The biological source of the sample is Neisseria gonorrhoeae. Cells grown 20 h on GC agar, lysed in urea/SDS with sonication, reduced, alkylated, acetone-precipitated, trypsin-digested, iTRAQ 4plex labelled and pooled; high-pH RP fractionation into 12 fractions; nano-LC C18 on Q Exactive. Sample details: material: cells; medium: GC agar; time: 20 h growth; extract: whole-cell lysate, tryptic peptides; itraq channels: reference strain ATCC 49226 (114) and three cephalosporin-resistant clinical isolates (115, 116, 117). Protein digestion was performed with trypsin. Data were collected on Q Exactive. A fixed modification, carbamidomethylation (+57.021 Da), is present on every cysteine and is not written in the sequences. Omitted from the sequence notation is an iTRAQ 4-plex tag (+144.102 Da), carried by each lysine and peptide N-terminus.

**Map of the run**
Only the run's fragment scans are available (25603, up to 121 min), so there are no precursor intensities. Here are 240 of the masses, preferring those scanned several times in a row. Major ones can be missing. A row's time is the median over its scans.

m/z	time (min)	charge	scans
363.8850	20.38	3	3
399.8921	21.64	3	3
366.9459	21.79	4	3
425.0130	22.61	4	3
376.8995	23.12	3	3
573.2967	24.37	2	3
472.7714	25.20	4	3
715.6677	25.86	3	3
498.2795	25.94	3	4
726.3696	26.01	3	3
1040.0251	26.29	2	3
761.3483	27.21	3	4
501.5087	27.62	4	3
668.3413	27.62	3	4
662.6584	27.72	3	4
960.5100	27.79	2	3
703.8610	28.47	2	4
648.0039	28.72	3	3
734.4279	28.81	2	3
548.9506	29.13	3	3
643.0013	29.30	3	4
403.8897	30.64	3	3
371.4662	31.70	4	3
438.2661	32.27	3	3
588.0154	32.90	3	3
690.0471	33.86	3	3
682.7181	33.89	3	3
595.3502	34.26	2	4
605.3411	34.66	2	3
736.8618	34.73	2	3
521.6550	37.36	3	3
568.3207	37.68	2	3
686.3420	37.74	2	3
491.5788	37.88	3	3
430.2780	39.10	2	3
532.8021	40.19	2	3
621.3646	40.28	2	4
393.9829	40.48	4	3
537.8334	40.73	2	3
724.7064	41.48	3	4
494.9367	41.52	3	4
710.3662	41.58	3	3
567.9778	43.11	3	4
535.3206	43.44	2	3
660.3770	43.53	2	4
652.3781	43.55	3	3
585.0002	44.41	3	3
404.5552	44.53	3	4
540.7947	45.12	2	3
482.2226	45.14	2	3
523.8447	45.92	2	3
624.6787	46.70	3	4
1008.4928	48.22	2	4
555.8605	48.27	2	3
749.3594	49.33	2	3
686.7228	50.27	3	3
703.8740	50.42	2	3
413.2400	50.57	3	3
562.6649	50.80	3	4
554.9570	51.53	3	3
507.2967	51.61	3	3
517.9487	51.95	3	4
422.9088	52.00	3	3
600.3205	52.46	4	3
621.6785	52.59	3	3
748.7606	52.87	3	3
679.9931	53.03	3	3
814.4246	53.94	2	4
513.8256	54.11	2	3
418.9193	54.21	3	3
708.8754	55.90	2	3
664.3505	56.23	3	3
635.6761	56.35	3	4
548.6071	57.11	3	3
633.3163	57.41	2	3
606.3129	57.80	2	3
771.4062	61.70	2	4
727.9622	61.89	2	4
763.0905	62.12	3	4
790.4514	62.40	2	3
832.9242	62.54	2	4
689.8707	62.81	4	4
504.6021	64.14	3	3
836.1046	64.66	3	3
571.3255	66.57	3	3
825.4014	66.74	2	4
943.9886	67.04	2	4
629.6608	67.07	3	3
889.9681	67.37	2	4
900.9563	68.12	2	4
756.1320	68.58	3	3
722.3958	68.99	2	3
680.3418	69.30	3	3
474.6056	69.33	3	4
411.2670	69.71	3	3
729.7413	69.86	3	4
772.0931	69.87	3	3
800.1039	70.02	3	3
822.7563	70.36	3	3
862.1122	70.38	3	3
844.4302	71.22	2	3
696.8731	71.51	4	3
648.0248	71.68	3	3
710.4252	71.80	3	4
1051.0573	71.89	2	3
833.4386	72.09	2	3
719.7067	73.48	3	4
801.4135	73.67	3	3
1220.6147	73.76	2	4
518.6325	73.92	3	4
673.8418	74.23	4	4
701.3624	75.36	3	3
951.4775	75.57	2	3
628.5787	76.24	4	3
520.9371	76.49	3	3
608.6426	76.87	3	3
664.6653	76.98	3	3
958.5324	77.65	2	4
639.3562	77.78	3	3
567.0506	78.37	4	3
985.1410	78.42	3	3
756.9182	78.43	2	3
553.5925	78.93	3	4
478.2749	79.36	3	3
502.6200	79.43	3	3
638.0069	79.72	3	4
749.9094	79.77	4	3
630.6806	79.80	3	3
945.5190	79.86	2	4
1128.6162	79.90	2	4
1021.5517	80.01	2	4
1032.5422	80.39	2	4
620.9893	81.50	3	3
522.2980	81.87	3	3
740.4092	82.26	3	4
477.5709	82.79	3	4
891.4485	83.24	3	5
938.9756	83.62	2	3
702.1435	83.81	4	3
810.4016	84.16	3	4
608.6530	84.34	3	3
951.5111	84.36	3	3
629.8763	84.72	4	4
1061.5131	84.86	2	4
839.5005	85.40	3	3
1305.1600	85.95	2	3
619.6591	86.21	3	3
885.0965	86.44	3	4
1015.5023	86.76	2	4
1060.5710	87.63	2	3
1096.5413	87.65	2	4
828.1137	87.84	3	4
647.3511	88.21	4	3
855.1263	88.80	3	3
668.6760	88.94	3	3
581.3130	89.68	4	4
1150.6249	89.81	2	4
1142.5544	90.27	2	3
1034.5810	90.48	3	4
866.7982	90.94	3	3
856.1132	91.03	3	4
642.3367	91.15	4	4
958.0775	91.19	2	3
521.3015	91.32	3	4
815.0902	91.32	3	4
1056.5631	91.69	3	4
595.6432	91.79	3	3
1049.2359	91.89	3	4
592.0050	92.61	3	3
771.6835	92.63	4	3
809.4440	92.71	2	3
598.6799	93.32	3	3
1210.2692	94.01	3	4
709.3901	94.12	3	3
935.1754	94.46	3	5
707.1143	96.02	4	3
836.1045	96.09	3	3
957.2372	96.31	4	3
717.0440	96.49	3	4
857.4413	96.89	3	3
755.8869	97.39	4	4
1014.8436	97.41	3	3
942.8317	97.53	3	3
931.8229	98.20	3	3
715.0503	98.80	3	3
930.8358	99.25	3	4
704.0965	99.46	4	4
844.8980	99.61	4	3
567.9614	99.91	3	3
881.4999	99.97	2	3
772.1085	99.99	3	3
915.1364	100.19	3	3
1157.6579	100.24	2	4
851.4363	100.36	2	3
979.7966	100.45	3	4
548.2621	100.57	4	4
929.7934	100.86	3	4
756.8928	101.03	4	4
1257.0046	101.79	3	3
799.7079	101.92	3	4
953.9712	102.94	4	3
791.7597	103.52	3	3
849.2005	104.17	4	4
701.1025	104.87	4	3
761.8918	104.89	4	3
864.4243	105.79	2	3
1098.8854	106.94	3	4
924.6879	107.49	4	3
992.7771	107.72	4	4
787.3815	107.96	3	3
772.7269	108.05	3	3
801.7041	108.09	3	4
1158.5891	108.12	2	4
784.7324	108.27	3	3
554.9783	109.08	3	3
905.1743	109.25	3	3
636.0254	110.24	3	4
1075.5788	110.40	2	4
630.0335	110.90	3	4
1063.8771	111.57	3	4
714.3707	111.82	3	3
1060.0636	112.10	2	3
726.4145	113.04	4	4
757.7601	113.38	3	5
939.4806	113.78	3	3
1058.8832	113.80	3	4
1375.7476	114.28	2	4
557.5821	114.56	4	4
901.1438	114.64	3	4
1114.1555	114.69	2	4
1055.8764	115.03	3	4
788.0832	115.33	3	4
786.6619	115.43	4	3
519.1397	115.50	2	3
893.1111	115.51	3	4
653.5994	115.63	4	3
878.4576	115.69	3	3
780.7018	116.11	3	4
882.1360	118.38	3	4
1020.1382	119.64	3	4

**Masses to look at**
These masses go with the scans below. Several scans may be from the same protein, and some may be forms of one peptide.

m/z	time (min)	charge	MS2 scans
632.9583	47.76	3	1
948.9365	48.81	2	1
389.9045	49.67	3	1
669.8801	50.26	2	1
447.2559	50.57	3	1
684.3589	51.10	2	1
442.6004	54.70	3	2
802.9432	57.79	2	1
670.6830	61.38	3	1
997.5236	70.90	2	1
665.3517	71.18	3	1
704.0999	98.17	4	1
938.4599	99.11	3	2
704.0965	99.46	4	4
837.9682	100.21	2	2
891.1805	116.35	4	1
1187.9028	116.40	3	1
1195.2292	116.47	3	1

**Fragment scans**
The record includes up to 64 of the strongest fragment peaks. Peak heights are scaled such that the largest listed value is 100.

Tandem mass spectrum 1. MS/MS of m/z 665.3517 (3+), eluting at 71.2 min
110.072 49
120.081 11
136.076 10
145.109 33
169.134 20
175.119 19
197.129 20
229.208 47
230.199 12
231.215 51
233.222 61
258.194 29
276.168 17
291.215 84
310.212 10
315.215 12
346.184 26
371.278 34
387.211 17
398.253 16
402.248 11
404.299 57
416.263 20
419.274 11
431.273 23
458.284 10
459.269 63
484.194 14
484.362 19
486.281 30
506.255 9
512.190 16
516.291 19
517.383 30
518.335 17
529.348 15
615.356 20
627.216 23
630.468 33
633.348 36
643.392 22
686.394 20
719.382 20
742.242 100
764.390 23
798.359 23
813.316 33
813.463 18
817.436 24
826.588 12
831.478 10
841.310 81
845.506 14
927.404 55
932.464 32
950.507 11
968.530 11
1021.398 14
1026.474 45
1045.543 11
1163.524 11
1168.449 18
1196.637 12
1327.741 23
Hits:
1) AGNVFMVGNDPMVVQK (confidence 90%)
Protein: Elongation factor P (efp, Q5F856)
Marked peaks: y1 at 291.215; b5 at 633.348; whole tag at 145.109; b4 at 486.281; b6 at 764.390; b3 at 387.211; y6 at 845.506; immonium F at 120.081; y2-NH3 at 402.248; y2 at 419.274; a4 at 458.284
Further peaks fit a co-eluting peptide: GITINTSHVEYETETR (3+), giving y1 at 175.119; y2 at 276.168; b2 at 315.215; b3 at 416.263; y4 at 506.255; b4 at 529.348; b5 at 643.392; y6 at 798.359; y7 at 927.404; b8 at 968.530; y8 at 1026.474; b10 at 1196.637

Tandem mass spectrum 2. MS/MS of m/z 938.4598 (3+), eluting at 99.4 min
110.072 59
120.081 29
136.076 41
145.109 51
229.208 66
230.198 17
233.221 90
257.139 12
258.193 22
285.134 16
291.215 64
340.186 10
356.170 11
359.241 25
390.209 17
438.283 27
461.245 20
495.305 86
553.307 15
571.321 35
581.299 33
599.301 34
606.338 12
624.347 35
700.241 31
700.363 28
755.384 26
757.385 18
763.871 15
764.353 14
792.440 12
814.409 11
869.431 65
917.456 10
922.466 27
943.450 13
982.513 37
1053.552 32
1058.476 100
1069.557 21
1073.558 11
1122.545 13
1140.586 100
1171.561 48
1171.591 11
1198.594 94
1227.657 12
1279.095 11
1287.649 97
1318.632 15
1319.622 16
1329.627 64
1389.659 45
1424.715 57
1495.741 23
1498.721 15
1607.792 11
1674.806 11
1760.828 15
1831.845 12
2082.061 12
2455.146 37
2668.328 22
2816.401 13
Hits:
1) ITPDEGGEDLFAHFSAINMEGFK (confidence 99%)
Protein: Cold shock-like protein CspA (cspE, A0AAX2TSU5)
Marked peaks: y9 at 1140.586; b9 at 1058.476; y10 at 1287.649; y3 at 495.305; y6 at 869.431; y1 at 291.215; immonium H at 110.072; y11 at 1424.715; whole tag at 145.109; b10 at 1171.561; b12 at 1389.659; y21 at 2455.146; y7 at 982.513; b4 at 571.321; y4 at 624.347; y8 at 1053.552; immonium F at 120.081; b5 at 700.363; y2 at 438.283; y5 at 755.384; b2 at 359.241; y12 at 1495.741; b1 at 258.193; b6 at 757.385; a1 at 230.198; internal HF at 285.134; b13^2+ at 763.871; b11 at 1318.632; b15 at 1760.828; b4-H2O at 553.307; b8 at 943.450; internal HF-CO at 257.139; y4-H2O at 606.338; b7 at 814.409; internal FAH at 356.170

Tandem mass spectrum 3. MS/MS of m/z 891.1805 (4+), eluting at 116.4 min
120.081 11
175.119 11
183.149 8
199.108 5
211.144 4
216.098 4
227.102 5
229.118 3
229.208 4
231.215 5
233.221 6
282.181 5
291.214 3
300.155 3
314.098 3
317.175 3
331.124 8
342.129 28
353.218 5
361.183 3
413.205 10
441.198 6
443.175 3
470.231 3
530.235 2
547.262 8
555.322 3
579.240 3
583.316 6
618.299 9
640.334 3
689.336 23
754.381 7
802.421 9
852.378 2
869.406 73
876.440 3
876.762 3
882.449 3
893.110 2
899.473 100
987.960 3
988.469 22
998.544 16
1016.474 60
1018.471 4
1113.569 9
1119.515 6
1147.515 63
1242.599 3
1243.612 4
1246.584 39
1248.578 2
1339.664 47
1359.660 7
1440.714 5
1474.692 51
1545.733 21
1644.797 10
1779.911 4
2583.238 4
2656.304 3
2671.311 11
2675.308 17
Hits:
1) MHGLGNDFMVIDAVSQDFTPEDVPIAAWADR (confidence 99%)
Protein: Diaminopimelate epimerase (dapF, A0A1D3HSA7)
Marked peaks: y8 at 899.473; b7 at 869.406; b9 at 1147.515; b8 at 1016.474; b12 at 1474.692; y12 at 1339.664; b10 at 1246.584; internal PED at 342.129; y6 at 689.336; b13 at 1545.733; y9 at 998.544; y1 at 175.119; immonium F at 120.081; b2 at 413.205; b14 at 1644.797; y10 at 1113.569; y7 at 802.421; y5 at 618.299; internal PI-CO at 183.149; internal SQD at 331.124; y4 at 547.262; b11 at 1359.660; b6 at 754.381; b4 at 583.316; a9 at 1119.515; internal PEDV at 441.198; internal PIA at 282.181; internal PE at 227.102; y13 at 1440.714; internal PIAA at 353.218; internal TP at 199.108; internal PI at 211.144; internal SQ at 216.098; b5 at 640.334; y8-NH3 at 882.449; b17^2+ at 987.960; b3 at 470.231; internal TPED at 443.175; y3 at 361.183; internal IDA at 300.155; a4 at 555.322; internal ID at 229.118; y4-NH3 at 530.235; b7-NH3 at 852.378

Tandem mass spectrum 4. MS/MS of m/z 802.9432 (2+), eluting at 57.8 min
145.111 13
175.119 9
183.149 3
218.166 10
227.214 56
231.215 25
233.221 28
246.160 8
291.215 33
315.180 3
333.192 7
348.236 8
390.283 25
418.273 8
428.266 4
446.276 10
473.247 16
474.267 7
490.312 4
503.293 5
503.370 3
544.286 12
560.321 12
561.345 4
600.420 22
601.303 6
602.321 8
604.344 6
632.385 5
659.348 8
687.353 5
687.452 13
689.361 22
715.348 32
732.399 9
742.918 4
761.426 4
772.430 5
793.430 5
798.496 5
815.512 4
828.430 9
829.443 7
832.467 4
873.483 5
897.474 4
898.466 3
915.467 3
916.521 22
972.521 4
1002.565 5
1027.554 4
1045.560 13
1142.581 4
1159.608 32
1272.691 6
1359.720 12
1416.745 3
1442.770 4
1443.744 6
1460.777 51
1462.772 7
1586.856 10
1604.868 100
Hits:
1) TSLNEIAQTAGVTR (confidence 99%)
Protein: MtrR (mtrR, C0ITL6)
Marked peaks: precursor at 1604.868; y11 at 1159.608; y9 at 916.521; b5 at 689.361; whole tag at 145.111; y10 at 1045.560; y13 at 1359.720; b4 at 560.321; a1 at 218.166; b3 at 446.276; y1 at 175.119; y7 at 732.399; b1 at 246.160; a3 at 418.273; b2 at 333.192; y6 at 604.344; y12 at 1272.691; b7 at 873.483; y5 at 503.293; y10-H2O at 1027.554; y11-NH3 at 1142.581; b3-H2O at 428.266; b2-H2O at 315.180

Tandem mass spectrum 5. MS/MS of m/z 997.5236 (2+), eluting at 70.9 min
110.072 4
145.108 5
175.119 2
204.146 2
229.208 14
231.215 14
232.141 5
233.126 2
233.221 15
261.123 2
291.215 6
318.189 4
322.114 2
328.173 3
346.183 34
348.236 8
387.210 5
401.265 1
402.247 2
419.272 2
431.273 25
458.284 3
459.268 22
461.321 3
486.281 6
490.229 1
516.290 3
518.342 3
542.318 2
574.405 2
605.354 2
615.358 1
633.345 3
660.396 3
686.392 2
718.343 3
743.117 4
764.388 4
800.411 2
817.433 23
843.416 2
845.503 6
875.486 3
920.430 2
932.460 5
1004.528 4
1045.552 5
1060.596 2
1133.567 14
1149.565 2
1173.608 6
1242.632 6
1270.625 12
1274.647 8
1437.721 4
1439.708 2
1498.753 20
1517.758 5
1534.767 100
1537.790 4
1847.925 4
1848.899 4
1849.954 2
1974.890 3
Same neutral mass as scan 1, in a different charge state and at about the same time. Shared peaks include that scan's b3, b4, b5, b6, y1, y2 and y6.
Hits:
1) AGNVFMVGNDPMVVQK (confidence 90%)
Protein: Elongation factor P (efp, Q5F856)
Marked peaks: b4 at 486.281; y6 at 845.503; y1 at 291.215; b3 at 387.210; whole tag at 145.108; b6 at 764.388; y3 at 518.342; b5 at 633.345; a4 at 458.284; y2 at 419.272; a5 at 605.354; y2-NH3 at 402.247; y2-H2O at 401.265
Further peaks fit a co-eluting peptide: SNIPYTQLDMAVVQNR (2+), giving y1 at 175.119; b2 at 346.183; b3 at 459.268; y4 at 516.290; y5 at 615.358; y6 at 686.392; y7 at 817.433; y8 at 932.460; y9 at 1045.552; y10 at 1173.608; y11 at 1274.647; y12 at 1437.721; y13 at 1534.767

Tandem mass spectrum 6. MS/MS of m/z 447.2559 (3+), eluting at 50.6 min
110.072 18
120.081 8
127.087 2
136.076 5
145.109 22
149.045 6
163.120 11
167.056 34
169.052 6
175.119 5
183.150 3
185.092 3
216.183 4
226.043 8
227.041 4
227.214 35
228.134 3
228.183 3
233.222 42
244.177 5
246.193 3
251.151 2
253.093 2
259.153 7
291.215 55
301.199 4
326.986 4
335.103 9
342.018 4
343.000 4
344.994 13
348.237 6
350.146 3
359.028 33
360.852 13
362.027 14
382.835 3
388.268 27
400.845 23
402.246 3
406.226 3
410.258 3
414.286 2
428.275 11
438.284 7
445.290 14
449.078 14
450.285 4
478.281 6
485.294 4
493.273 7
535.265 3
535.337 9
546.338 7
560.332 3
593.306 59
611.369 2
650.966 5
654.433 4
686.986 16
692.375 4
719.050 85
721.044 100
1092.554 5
Hits:
1) VSFDVTTGPK picked at isotope +1 (confidence 99%)
Protein: Cold shock-like protein CspA (cspE, A0AAX2TSU5)
Marked peaks: b4 at 593.306; y1 at 291.215; y2 at 388.268; whole tag at 145.109; y3 at 445.290; immonium F at 120.081; y4 at 546.338; b3 at 478.281; b1 at 244.177; a1 at 216.183; b5 at 692.375; a3 at 450.285

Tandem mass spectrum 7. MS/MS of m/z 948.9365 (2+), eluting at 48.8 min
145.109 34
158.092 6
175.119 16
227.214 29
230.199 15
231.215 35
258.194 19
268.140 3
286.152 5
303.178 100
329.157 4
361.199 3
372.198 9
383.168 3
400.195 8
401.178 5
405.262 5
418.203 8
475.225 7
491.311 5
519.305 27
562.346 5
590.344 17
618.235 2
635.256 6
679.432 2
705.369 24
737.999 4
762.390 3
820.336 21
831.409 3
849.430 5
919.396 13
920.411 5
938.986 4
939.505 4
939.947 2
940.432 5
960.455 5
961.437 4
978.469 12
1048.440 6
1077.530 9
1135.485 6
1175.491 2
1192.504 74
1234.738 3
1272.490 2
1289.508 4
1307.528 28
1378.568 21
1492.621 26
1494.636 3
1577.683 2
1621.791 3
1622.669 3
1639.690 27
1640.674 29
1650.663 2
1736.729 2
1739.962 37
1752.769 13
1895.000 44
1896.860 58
Hits:
1) IFNADGSEVGQCGN[Deamidated]GAR (confidence 99%)
Protein: Diaminopimelate epimerase (dapF, A0A1D3HSA7)
Marked peaks: y3 at 303.178; y12 at 1192.504; precursor at 1896.860; whole tag at 145.109; y13 at 1307.528; b3 at 519.305; y16 at 1639.690; y15 at 1492.621; b5 at 705.369; y8 at 820.336; y14 at 1378.568; b1 at 258.194; b4 at 590.344; y1 at 175.119; a1 at 230.199; y9 at 919.396; b8 at 978.469; b9 at 1077.530; y4 at 418.203; y4-H2O at 400.195; y5 at 475.225; y11 at 1135.485; y1-NH3 at 158.092; y6 at 635.256; y10 at 1048.440; precursor-NH3^2+ at 940.432; a3 at 491.311; b7 at 849.430; a4 at 562.346; b8-H2O at 960.455; b2 at 405.262; y3-NH3 at 286.152; y4-NH3 at 401.178; y13-H2O at 1289.508; b8-NH3 at 961.437; b6 at 762.390; b7-H2O at 831.409; y16-NH3 at 1622.669; b14-NH3 at 1577.683; y6-NH3 at 618.235

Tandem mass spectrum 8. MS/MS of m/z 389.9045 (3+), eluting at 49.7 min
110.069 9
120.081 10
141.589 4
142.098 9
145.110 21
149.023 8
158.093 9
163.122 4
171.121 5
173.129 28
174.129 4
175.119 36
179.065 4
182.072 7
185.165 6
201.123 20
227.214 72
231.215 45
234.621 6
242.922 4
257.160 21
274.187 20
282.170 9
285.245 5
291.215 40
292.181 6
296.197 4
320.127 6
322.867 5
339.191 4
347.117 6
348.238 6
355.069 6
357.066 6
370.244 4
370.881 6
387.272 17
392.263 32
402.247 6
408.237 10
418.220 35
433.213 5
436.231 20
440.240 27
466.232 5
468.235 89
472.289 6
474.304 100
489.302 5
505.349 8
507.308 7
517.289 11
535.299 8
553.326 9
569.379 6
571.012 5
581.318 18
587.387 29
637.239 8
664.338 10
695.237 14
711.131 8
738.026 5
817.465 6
Hits:
1) HGEILSLVR (confidence 99%)
Protein: DeoR family transcriptional regulator (glpR, A0AB74EQA2)
Marked peaks: y4 at 474.304; b3 at 468.235; y1 at 175.119; y5 at 587.387; internal LS-CO at 173.129; a3 at 440.240; y2-NH3 at 257.160; whole tag at 145.110; y2 at 274.187; internal LS at 201.123; b4 at 581.318; y3 at 387.272; b1 at 282.170; immonium H at 110.069; y1-NH3 at 158.093; a4 at 553.326; y5-H2O at 569.379; b3^2+ at 234.621; b1^2+ at 141.589; b2 at 339.191; y3-NH3 at 370.244

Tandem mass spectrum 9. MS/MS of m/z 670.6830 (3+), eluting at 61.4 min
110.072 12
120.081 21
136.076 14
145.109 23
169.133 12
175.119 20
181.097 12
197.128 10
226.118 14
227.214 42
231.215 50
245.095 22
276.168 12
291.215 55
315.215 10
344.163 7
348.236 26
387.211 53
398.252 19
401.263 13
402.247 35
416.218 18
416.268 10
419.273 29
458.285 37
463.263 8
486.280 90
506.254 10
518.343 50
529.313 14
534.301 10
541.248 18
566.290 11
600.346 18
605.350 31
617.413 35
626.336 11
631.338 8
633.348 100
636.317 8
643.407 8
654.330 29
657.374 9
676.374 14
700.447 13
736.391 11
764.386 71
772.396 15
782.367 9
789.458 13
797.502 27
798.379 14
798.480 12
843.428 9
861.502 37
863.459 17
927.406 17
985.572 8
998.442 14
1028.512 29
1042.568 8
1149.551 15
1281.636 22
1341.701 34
Against scan 1, this peptide measures about 15.99 Da heavier. Recurring here: that scan's b3, b4, b5, b6, y1 and y2. Moved by the same mass: that scan's y6 to 861.502.
Hits:
1) AGNVFMVGNDPM[Oxidation]VVQK (confidence 99%)
Protein: Elongation factor P (efp, Q5F856)
Marked peaks: b5 at 633.348; b4 at 486.280; b6 at 764.386; y1 at 291.215; b3 at 387.211; y3 at 518.343; y6 at 861.502; a4 at 458.285; y2-NH3 at 402.247; y4 at 617.413; a5 at 605.350; y2 at 419.273; y6-CH4SO at 797.502; whole tag at 145.109; internal PM[Oxidation] at 245.095; immonium F at 120.081; b7 at 863.459; b10 at 1149.551; y5-CH4SO at 700.447; y2-H2O at 401.263; a6 at 736.391; internal PM[Oxidation]V at 344.163

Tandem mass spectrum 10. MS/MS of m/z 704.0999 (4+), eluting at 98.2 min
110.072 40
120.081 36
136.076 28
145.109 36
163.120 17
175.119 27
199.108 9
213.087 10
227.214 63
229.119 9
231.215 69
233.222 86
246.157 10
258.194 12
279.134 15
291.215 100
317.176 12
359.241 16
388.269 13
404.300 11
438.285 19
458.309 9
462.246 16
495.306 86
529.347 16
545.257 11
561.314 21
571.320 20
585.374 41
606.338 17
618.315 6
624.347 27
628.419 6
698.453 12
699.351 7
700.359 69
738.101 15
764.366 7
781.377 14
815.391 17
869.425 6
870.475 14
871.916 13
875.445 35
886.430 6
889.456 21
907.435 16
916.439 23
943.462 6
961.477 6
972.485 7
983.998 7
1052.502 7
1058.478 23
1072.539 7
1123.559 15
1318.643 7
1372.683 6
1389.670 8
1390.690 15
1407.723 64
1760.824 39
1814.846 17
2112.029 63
The same neutral mass as scan 2, at another charge. The peaks in common include that scan's b11, b12, b15, y1, y2, y3, y4 and y6.
Hits:
1) ITPDEGGEDLFAHFSAINMEGFK (confidence 99%)
Protein: Cold shock-like protein CspA (cspE, A0AAX2TSU5)
Marked peaks: y1 at 291.215; y3 at 495.306; b5 at 700.359; immonium H at 110.072; b15 at 1760.824; whole tag at 145.109; immonium F at 120.081; y4 at 624.347; b16^2+ at 916.439; b9 at 1058.478; b4 at 571.320; y2 at 438.285; y4-H2O at 606.338; b16-H2O^2+ at 907.435; b2 at 359.241; y9-NH3 at 1123.559; b15-H2O^2+ at 871.916; b1 at 258.194; internal PD at 213.087; internal TP at 199.108; internal DL at 229.119; b12 at 1389.670; b11 at 1318.643; y6 at 869.425; b8 at 943.462

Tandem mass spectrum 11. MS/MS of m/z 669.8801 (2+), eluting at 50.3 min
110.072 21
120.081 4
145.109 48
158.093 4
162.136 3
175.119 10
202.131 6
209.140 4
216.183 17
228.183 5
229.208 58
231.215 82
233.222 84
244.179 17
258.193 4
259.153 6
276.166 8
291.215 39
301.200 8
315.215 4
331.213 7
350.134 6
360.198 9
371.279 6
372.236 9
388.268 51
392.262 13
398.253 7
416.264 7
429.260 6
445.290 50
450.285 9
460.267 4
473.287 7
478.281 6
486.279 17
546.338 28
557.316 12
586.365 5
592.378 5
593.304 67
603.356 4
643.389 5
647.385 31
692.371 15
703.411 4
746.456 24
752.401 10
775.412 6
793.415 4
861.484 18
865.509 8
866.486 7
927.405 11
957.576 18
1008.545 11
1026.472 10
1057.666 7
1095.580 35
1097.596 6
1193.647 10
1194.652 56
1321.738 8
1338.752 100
Hits:
1) VSFDVTTGPK (confidence 99%)
Protein: Cold shock-like protein CspA (cspE, A0AAX2TSU5)
Marked peaks: precursor at 1338.752; b4 at 593.304; y2 at 388.268; y3 at 445.290; whole tag at 145.109; y1 at 291.215; y9 at 1095.580; y5 at 647.385; y4 at 546.338; y6 at 746.456; y7 at 861.484; b1 at 244.179; a1 at 216.183; b5 at 692.371; y8 at 1008.545; a3 at 450.285; b2 at 331.213; internal SFD at 350.134; b3 at 478.281; b6-H2O at 775.412; b3-H2O at 460.267; immonium F at 120.081; b6 at 793.415

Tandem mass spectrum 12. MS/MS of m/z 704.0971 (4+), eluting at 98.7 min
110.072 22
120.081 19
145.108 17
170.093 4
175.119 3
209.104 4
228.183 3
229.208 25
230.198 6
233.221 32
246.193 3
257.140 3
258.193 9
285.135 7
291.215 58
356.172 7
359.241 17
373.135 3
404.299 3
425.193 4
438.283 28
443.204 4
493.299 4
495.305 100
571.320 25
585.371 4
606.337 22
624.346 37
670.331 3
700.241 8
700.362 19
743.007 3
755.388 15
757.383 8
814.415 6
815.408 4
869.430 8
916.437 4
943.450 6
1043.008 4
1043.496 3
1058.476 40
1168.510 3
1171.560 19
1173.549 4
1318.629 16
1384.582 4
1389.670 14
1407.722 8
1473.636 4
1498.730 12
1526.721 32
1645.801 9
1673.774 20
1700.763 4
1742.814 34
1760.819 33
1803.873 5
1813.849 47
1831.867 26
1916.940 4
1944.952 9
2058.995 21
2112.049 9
Same neutral mass as scan 2, at another charge. Shared peaks include scan 2's b12, b15, y1, y2, y3, y4, y5 and y6.
Hits:
1) ITPDEGGEDLFAHFSAINMEGFK (confidence 99%)
Protein: Cold shock-like protein CspA (cspE, A0AAX2TSU5)
Marked peaks: y3 at 495.305; y1 at 291.215; b16-H2O at 1813.849; b9 at 1058.476; y4 at 624.346; b15-H2O at 1742.814; b15 at 1760.819; b13 at 1526.721; y2 at 438.283; b16 at 1831.867; b4 at 571.320; y4-H2O at 606.337; immonium H at 110.072; b18 at 2058.995; b10 at 1171.560; immonium F at 120.081; b5 at 700.362; b2 at 359.241; whole tag at 145.108; b11 at 1318.629; y5 at 755.388; b12 at 1389.670; a13 at 1498.730; b1 at 258.193; b17 at 1944.952; b6 at 757.383; y6 at 869.430; internal FAH at 356.172; internal HF at 285.135; a1 at 230.198; b8 at 943.450; a16 at 1803.873; internal AH at 209.104; internal AHFS at 443.204; b16^2+ at 916.437; a17 at 1916.940; internal EGGE at 373.135; internal HF-CO at 257.140

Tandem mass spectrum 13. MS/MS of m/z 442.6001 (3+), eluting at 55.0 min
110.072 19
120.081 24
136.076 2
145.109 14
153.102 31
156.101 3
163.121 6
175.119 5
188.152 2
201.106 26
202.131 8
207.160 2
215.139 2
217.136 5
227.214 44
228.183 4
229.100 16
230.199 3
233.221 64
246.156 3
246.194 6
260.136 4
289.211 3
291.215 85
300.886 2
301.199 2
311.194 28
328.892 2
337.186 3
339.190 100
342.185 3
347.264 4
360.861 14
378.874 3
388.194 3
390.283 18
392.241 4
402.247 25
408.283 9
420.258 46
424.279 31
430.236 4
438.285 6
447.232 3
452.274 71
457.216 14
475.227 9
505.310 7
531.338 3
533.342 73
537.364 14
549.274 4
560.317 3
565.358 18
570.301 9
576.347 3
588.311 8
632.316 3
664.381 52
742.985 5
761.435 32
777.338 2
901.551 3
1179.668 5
Hits:
1) GHLIPMLEK (confidence 99%)
Protein: Type II citrate synthase (gltA_1, A0A378VWD6)
Marked peaks: b2 at 339.190; y1 at 291.215; y3 at 533.342; b3 at 452.274; y4 at 664.381; y2 at 420.258; y5 at 761.435; a3 at 424.279; a2 at 311.194; internal PM-CO at 201.106; y2-H2O at 402.247; immonium H at 110.072; b4 at 565.358; internal PM at 229.100; a4 at 537.364; whole tag at 145.109; b1 at 202.131; internal IPM at 342.185

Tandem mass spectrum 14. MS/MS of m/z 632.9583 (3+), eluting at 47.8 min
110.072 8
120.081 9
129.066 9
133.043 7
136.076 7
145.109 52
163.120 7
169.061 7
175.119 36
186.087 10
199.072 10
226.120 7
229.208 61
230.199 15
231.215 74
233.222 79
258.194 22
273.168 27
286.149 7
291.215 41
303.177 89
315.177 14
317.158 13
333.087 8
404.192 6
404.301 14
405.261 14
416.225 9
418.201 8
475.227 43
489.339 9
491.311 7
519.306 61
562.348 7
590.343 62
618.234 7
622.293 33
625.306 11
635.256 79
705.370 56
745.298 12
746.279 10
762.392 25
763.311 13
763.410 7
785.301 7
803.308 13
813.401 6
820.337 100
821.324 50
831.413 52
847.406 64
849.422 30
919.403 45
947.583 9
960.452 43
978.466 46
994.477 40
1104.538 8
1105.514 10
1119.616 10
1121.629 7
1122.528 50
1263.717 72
Same neutral mass as scan 7, at another charge. Shared peaks include that scan's b8, y1, y3, y4, y5, y6, y8 and y9.
Hits:
1) IFNADGSEVGQCGN[Deamidated]GAR (confidence 99%)
Protein: Diaminopimelate epimerase (dapF, A0A1D3HSA7)
Marked peaks: y8 at 820.337; y3 at 303.177; y6 at 635.256; b4 at 590.343; b3 at 519.306; b5 at 705.370; b7-H2O at 831.413; whole tag at 145.109; b8 at 978.466; y9 at 919.403; y5 at 475.227; b8-H2O at 960.452; y1 at 175.119; b7 at 849.422; b6 at 762.392; b1 at 258.194; a1 at 230.199; b2 at 405.261; y7 at 763.311; y8-NH3 at 803.308; internal NA at 186.087; internal GA at 129.066; immonium F at 120.081; y4 at 418.201; internal CGN[Deamidated] at 333.087; y6-NH3 at 618.234; immonium C(cam) at 133.043; a3 at 491.311; a4 at 562.348; y3-NH3 at 286.149

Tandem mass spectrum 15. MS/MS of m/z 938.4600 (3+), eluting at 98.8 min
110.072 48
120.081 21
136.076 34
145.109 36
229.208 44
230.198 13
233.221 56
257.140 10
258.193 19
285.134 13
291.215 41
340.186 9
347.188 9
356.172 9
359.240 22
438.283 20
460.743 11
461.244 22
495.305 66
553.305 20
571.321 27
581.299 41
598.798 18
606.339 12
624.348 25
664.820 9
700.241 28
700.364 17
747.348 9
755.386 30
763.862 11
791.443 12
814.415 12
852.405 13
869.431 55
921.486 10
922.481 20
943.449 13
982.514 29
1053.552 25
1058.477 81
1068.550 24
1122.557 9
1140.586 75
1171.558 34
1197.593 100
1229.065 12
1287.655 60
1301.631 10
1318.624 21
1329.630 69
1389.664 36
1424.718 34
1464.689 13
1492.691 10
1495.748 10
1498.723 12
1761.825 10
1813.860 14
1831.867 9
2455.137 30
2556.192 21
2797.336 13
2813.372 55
Same precursor as scan 2. Recurring here: scan 2's y6, y7, y8, y9, y10, y11, y12 and y21.
Hits:
1) ITPDEGGEDLFAHFSAINMEGFK (confidence 99%)
Protein: Cold shock-like protein CspA (cspE, A0AAX2TSU5)
Marked peaks: b9 at 1058.477; y9 at 1140.586; y3 at 495.305; y10 at 1287.655; y6 at 869.431; precursor at 2813.372; immonium H at 110.072; y1 at 291.215; whole tag at 145.109; b12 at 1389.664; y11 at 1424.718; b10 at 1171.558; y21 at 2455.137; y5 at 755.386; y7 at 982.514; b4 at 571.321; y4 at 624.348; y8 at 1053.552; b2 at 359.240; y22 at 2556.192; b11 at 1318.624; immonium F at 120.081; y2 at 438.283; b4-H2O at 553.305; b1 at 258.193; b5 at 700.364; b16-H2O at 1813.860; b8 at 943.449; a1 at 230.198; internal HF at 285.134; y6-NH3 at 852.405; y4-H2O at 606.339; b13^2+ at 763.862; y12 at 1495.748; internal HF-CO at 257.140; b16 at 1831.867; internal FAH at 356.172

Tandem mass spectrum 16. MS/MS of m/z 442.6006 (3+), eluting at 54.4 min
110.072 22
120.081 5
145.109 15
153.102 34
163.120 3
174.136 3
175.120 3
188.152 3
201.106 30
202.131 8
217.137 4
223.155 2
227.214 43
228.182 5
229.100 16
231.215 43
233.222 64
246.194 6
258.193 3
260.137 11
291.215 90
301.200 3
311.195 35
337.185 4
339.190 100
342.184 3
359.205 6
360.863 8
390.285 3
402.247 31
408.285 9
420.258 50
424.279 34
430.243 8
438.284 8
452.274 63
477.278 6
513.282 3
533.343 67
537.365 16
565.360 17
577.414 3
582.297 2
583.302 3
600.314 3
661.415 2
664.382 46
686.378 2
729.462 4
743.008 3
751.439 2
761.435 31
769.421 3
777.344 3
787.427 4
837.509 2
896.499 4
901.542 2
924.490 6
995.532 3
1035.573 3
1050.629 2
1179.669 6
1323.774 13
Same precursor as scan 13. The peaks in common include scan 13's b2, b3, b4, y1, y2, y3, y4 and y5.
Hits:
1) GHLIPMLEK (confidence 99%)
Protein: Type II citrate synthase (gltA_1, A0A378VWD6)
Marked peaks: b2 at 339.190; y1 at 291.215; y3 at 533.343; b3 at 452.274; y2 at 420.258; y4 at 664.382; a2 at 311.195; a3 at 424.279; y5 at 761.435; y2-H2O at 402.247; internal PM-CO at 201.106; immonium H at 110.072; b4 at 565.360; a4 at 537.365; internal PM at 229.100; whole tag at 145.109; b1 at 202.131; a1 at 174.136; internal IPM at 342.184; b8 at 1035.573

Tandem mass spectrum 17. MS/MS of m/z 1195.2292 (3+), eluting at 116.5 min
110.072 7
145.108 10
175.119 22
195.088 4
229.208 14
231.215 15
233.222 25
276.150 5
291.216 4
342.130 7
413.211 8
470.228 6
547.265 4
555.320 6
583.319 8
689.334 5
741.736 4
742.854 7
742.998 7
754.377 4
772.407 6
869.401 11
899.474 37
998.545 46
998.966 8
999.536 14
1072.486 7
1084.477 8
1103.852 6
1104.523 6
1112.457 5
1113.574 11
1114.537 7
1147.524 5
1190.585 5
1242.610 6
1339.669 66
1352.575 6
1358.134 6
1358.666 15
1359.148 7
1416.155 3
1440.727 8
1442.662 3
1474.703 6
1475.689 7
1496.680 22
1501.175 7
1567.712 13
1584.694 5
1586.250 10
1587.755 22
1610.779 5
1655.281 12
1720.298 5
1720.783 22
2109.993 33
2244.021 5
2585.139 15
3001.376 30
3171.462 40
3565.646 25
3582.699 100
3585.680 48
Compared with scan 3, the neutral mass is about 21.97 Da heavier. Shared peaks include scan 3's y1, y4, y6, y8, y9, y10, y12 and y13. Moved by the same mass, divided by the ion's charge: scan 3's b17^2+ to 998.966.
Hits:
1) MHGLGNDFMVIDAVSQDFTPEDVPIAAWADR + a sodium ion in place of a proton (+21.982 Da) (site open) (confidence 90%)
Protein: Diaminopimelate epimerase (dapF, A0A1D3HSA7)
Marked peaks: y12 at 1339.669; y9 at 998.545; y29 at 3171.462; y8 at 899.474; y19 at 2109.993; y27 at 3001.376; y1 at 175.119; y14 at 1587.755; b7 at 869.401; y10 at 1113.574; y29^2+ at 1586.250; whole tag at 145.108; b4 at 583.319; b17^2+ at 998.966; b2 at 413.211; y13 at 1440.727; b18^2+ at 1072.486; immonium H at 110.072; internal PED at 342.130; y27^2+ at 1501.175; a4 at 555.320; b3 at 470.228; y11 at 1242.610; b12 at 1474.703; y24^2+ at 1358.134; y6 at 689.334; b1 at 276.150; b9 at 1147.524; b6 at 754.377; y4 at 547.265; internal HG at 195.088

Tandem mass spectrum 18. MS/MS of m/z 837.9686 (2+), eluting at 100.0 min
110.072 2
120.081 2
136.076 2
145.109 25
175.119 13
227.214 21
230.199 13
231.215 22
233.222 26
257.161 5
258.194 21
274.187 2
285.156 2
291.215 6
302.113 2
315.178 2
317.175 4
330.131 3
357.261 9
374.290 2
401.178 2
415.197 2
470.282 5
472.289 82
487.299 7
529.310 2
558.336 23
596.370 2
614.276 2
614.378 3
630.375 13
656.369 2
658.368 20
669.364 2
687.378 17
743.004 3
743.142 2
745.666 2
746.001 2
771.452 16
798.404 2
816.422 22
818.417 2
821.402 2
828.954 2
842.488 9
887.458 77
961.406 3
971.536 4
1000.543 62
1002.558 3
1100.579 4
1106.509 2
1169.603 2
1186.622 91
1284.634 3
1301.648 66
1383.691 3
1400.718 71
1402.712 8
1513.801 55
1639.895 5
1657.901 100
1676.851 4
Hits: unidentified

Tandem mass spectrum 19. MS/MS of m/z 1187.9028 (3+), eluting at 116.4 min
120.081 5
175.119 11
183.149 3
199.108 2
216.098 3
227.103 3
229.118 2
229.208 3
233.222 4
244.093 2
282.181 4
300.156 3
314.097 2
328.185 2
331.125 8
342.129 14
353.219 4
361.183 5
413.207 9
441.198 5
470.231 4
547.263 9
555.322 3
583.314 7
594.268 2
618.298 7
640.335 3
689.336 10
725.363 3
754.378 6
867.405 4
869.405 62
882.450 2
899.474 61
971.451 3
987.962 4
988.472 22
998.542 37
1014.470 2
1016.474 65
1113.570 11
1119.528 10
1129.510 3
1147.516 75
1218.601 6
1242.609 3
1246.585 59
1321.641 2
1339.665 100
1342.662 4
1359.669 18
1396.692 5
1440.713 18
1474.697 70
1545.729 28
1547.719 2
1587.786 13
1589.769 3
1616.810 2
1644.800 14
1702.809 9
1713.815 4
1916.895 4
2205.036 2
Same neutral mass as scan 3, in a different charge state and at about the same time. Shared peaks include that scan's y4, y5, y6, y8, y9, y10, y12 and y13.
Hits:
1) MHGLGNDFMVIDAVSQDFTPEDVPIAAWADR (confidence 99%)
Protein: Diaminopimelate epimerase (dapF, A0A1D3HSA7)
Marked peaks: y12 at 1339.665; b9 at 1147.516; b12 at 1474.697; b8 at 1016.474; b7 at 869.405; y8 at 899.474; b10 at 1246.585; y9 at 998.542; b13 at 1545.729; y13 at 1440.713; b11 at 1359.669; internal PED at 342.129; b14 at 1644.800; y14 at 1587.786; y10 at 1113.570; y1 at 175.119; y6 at 689.336; y4 at 547.263; y15 at 1702.809; b2 at 413.207; internal SQD at 331.125; y5 at 618.298; b4 at 583.314; b6 at 754.378; internal PEDV at 441.198; immonium F at 120.081; y3 at 361.183; b3 at 470.231; internal PIAA at 353.219; b17^2+ at 987.962; b15-H2O at 1713.815; internal PIA at 282.181; y11 at 1242.609; b5 at 640.335; internal SQ at 216.098; b9-H2O at 1129.510; a4 at 555.322; internal IDA at 300.156; internal PE at 227.103; a14 at 1616.810; y8-NH3 at 882.450; internal TP at 199.108; internal ID at 229.118; internal QD at 244.093; internal VID at 328.185; b19-H2O at 2205.036

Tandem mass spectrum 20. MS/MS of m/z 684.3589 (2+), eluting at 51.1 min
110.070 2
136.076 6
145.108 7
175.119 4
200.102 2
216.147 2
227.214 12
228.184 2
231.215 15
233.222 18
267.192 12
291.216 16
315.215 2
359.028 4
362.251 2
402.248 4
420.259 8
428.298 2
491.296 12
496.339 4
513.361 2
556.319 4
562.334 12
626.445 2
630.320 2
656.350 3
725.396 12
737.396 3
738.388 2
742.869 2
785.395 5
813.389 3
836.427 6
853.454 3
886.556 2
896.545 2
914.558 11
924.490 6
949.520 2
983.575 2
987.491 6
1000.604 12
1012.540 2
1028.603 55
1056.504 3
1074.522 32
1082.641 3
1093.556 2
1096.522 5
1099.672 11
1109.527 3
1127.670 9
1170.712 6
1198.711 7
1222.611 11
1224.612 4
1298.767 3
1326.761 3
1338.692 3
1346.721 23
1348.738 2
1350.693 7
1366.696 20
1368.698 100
Hits: unidentified

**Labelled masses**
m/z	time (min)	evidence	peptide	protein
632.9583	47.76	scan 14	IFNADGSEVGQCGN[Deamidated]GAR	dapF
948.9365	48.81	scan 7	IFNADGSEVGQCGN[Deamidated]GAR	dapF
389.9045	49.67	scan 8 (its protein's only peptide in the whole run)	HGEILSLVR	glpR (rests on one peptide)
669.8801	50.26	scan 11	VSFDVTTGPK	cspE
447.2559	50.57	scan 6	VSFDVTTGPK picked at isotope +1	cspE
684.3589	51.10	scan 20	unassigned	-
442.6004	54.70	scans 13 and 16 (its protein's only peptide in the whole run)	GHLIPMLEK	Type II citrate synthase (A0A378VWD6) (rests on one peptide)
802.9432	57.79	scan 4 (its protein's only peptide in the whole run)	TSLNEIAQTAGVTR	mtrR (rests on one peptide)
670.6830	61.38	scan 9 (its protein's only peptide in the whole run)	AGNVFMVGNDPM[Oxidation]VVQK	efp (rests on one peptide)
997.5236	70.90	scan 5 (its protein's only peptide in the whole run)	AGNVFMVGNDPMVVQK	efp (rests on one peptide)
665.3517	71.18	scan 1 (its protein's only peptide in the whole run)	AGNVFMVGNDPMVVQK	efp (rests on one peptide)
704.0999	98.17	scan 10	ITPDEGGEDLFAHFSAINMEGFK	cspE
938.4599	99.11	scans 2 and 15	ITPDEGGEDLFAHFSAINMEGFK	cspE
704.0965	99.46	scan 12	ITPDEGGEDLFAHFSAINMEGFK	cspE
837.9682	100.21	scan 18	unassigned	-
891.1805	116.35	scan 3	MHGLGNDFMVIDAVSQDFTPEDVPIAAWADR	dapF
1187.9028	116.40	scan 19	MHGLGNDFMVIDAVSQDFTPEDVPIAAWADR	dapF
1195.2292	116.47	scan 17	MHGLGNDFMVIDAVSQDFTPEDVPIAAWADR plus a sodium ion in place of a proton (+21.982 Da), site not determined	dapF

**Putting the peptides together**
- Scans 2, 6, 10, 11, 12 and 15: 2 peptides of Cold shock-like protein CspA (cspE, A0AAX2TSU5). These scans cover residues 18-40 and 48-57 of its 67 residues.
- Scans 3, 7, 14, 17 and 19: 2 peptides of Diaminopimelate epimerase (dapF, A0A1D3HSA7). These scans cover residues 9-39 and 65-81 of its 283 residues.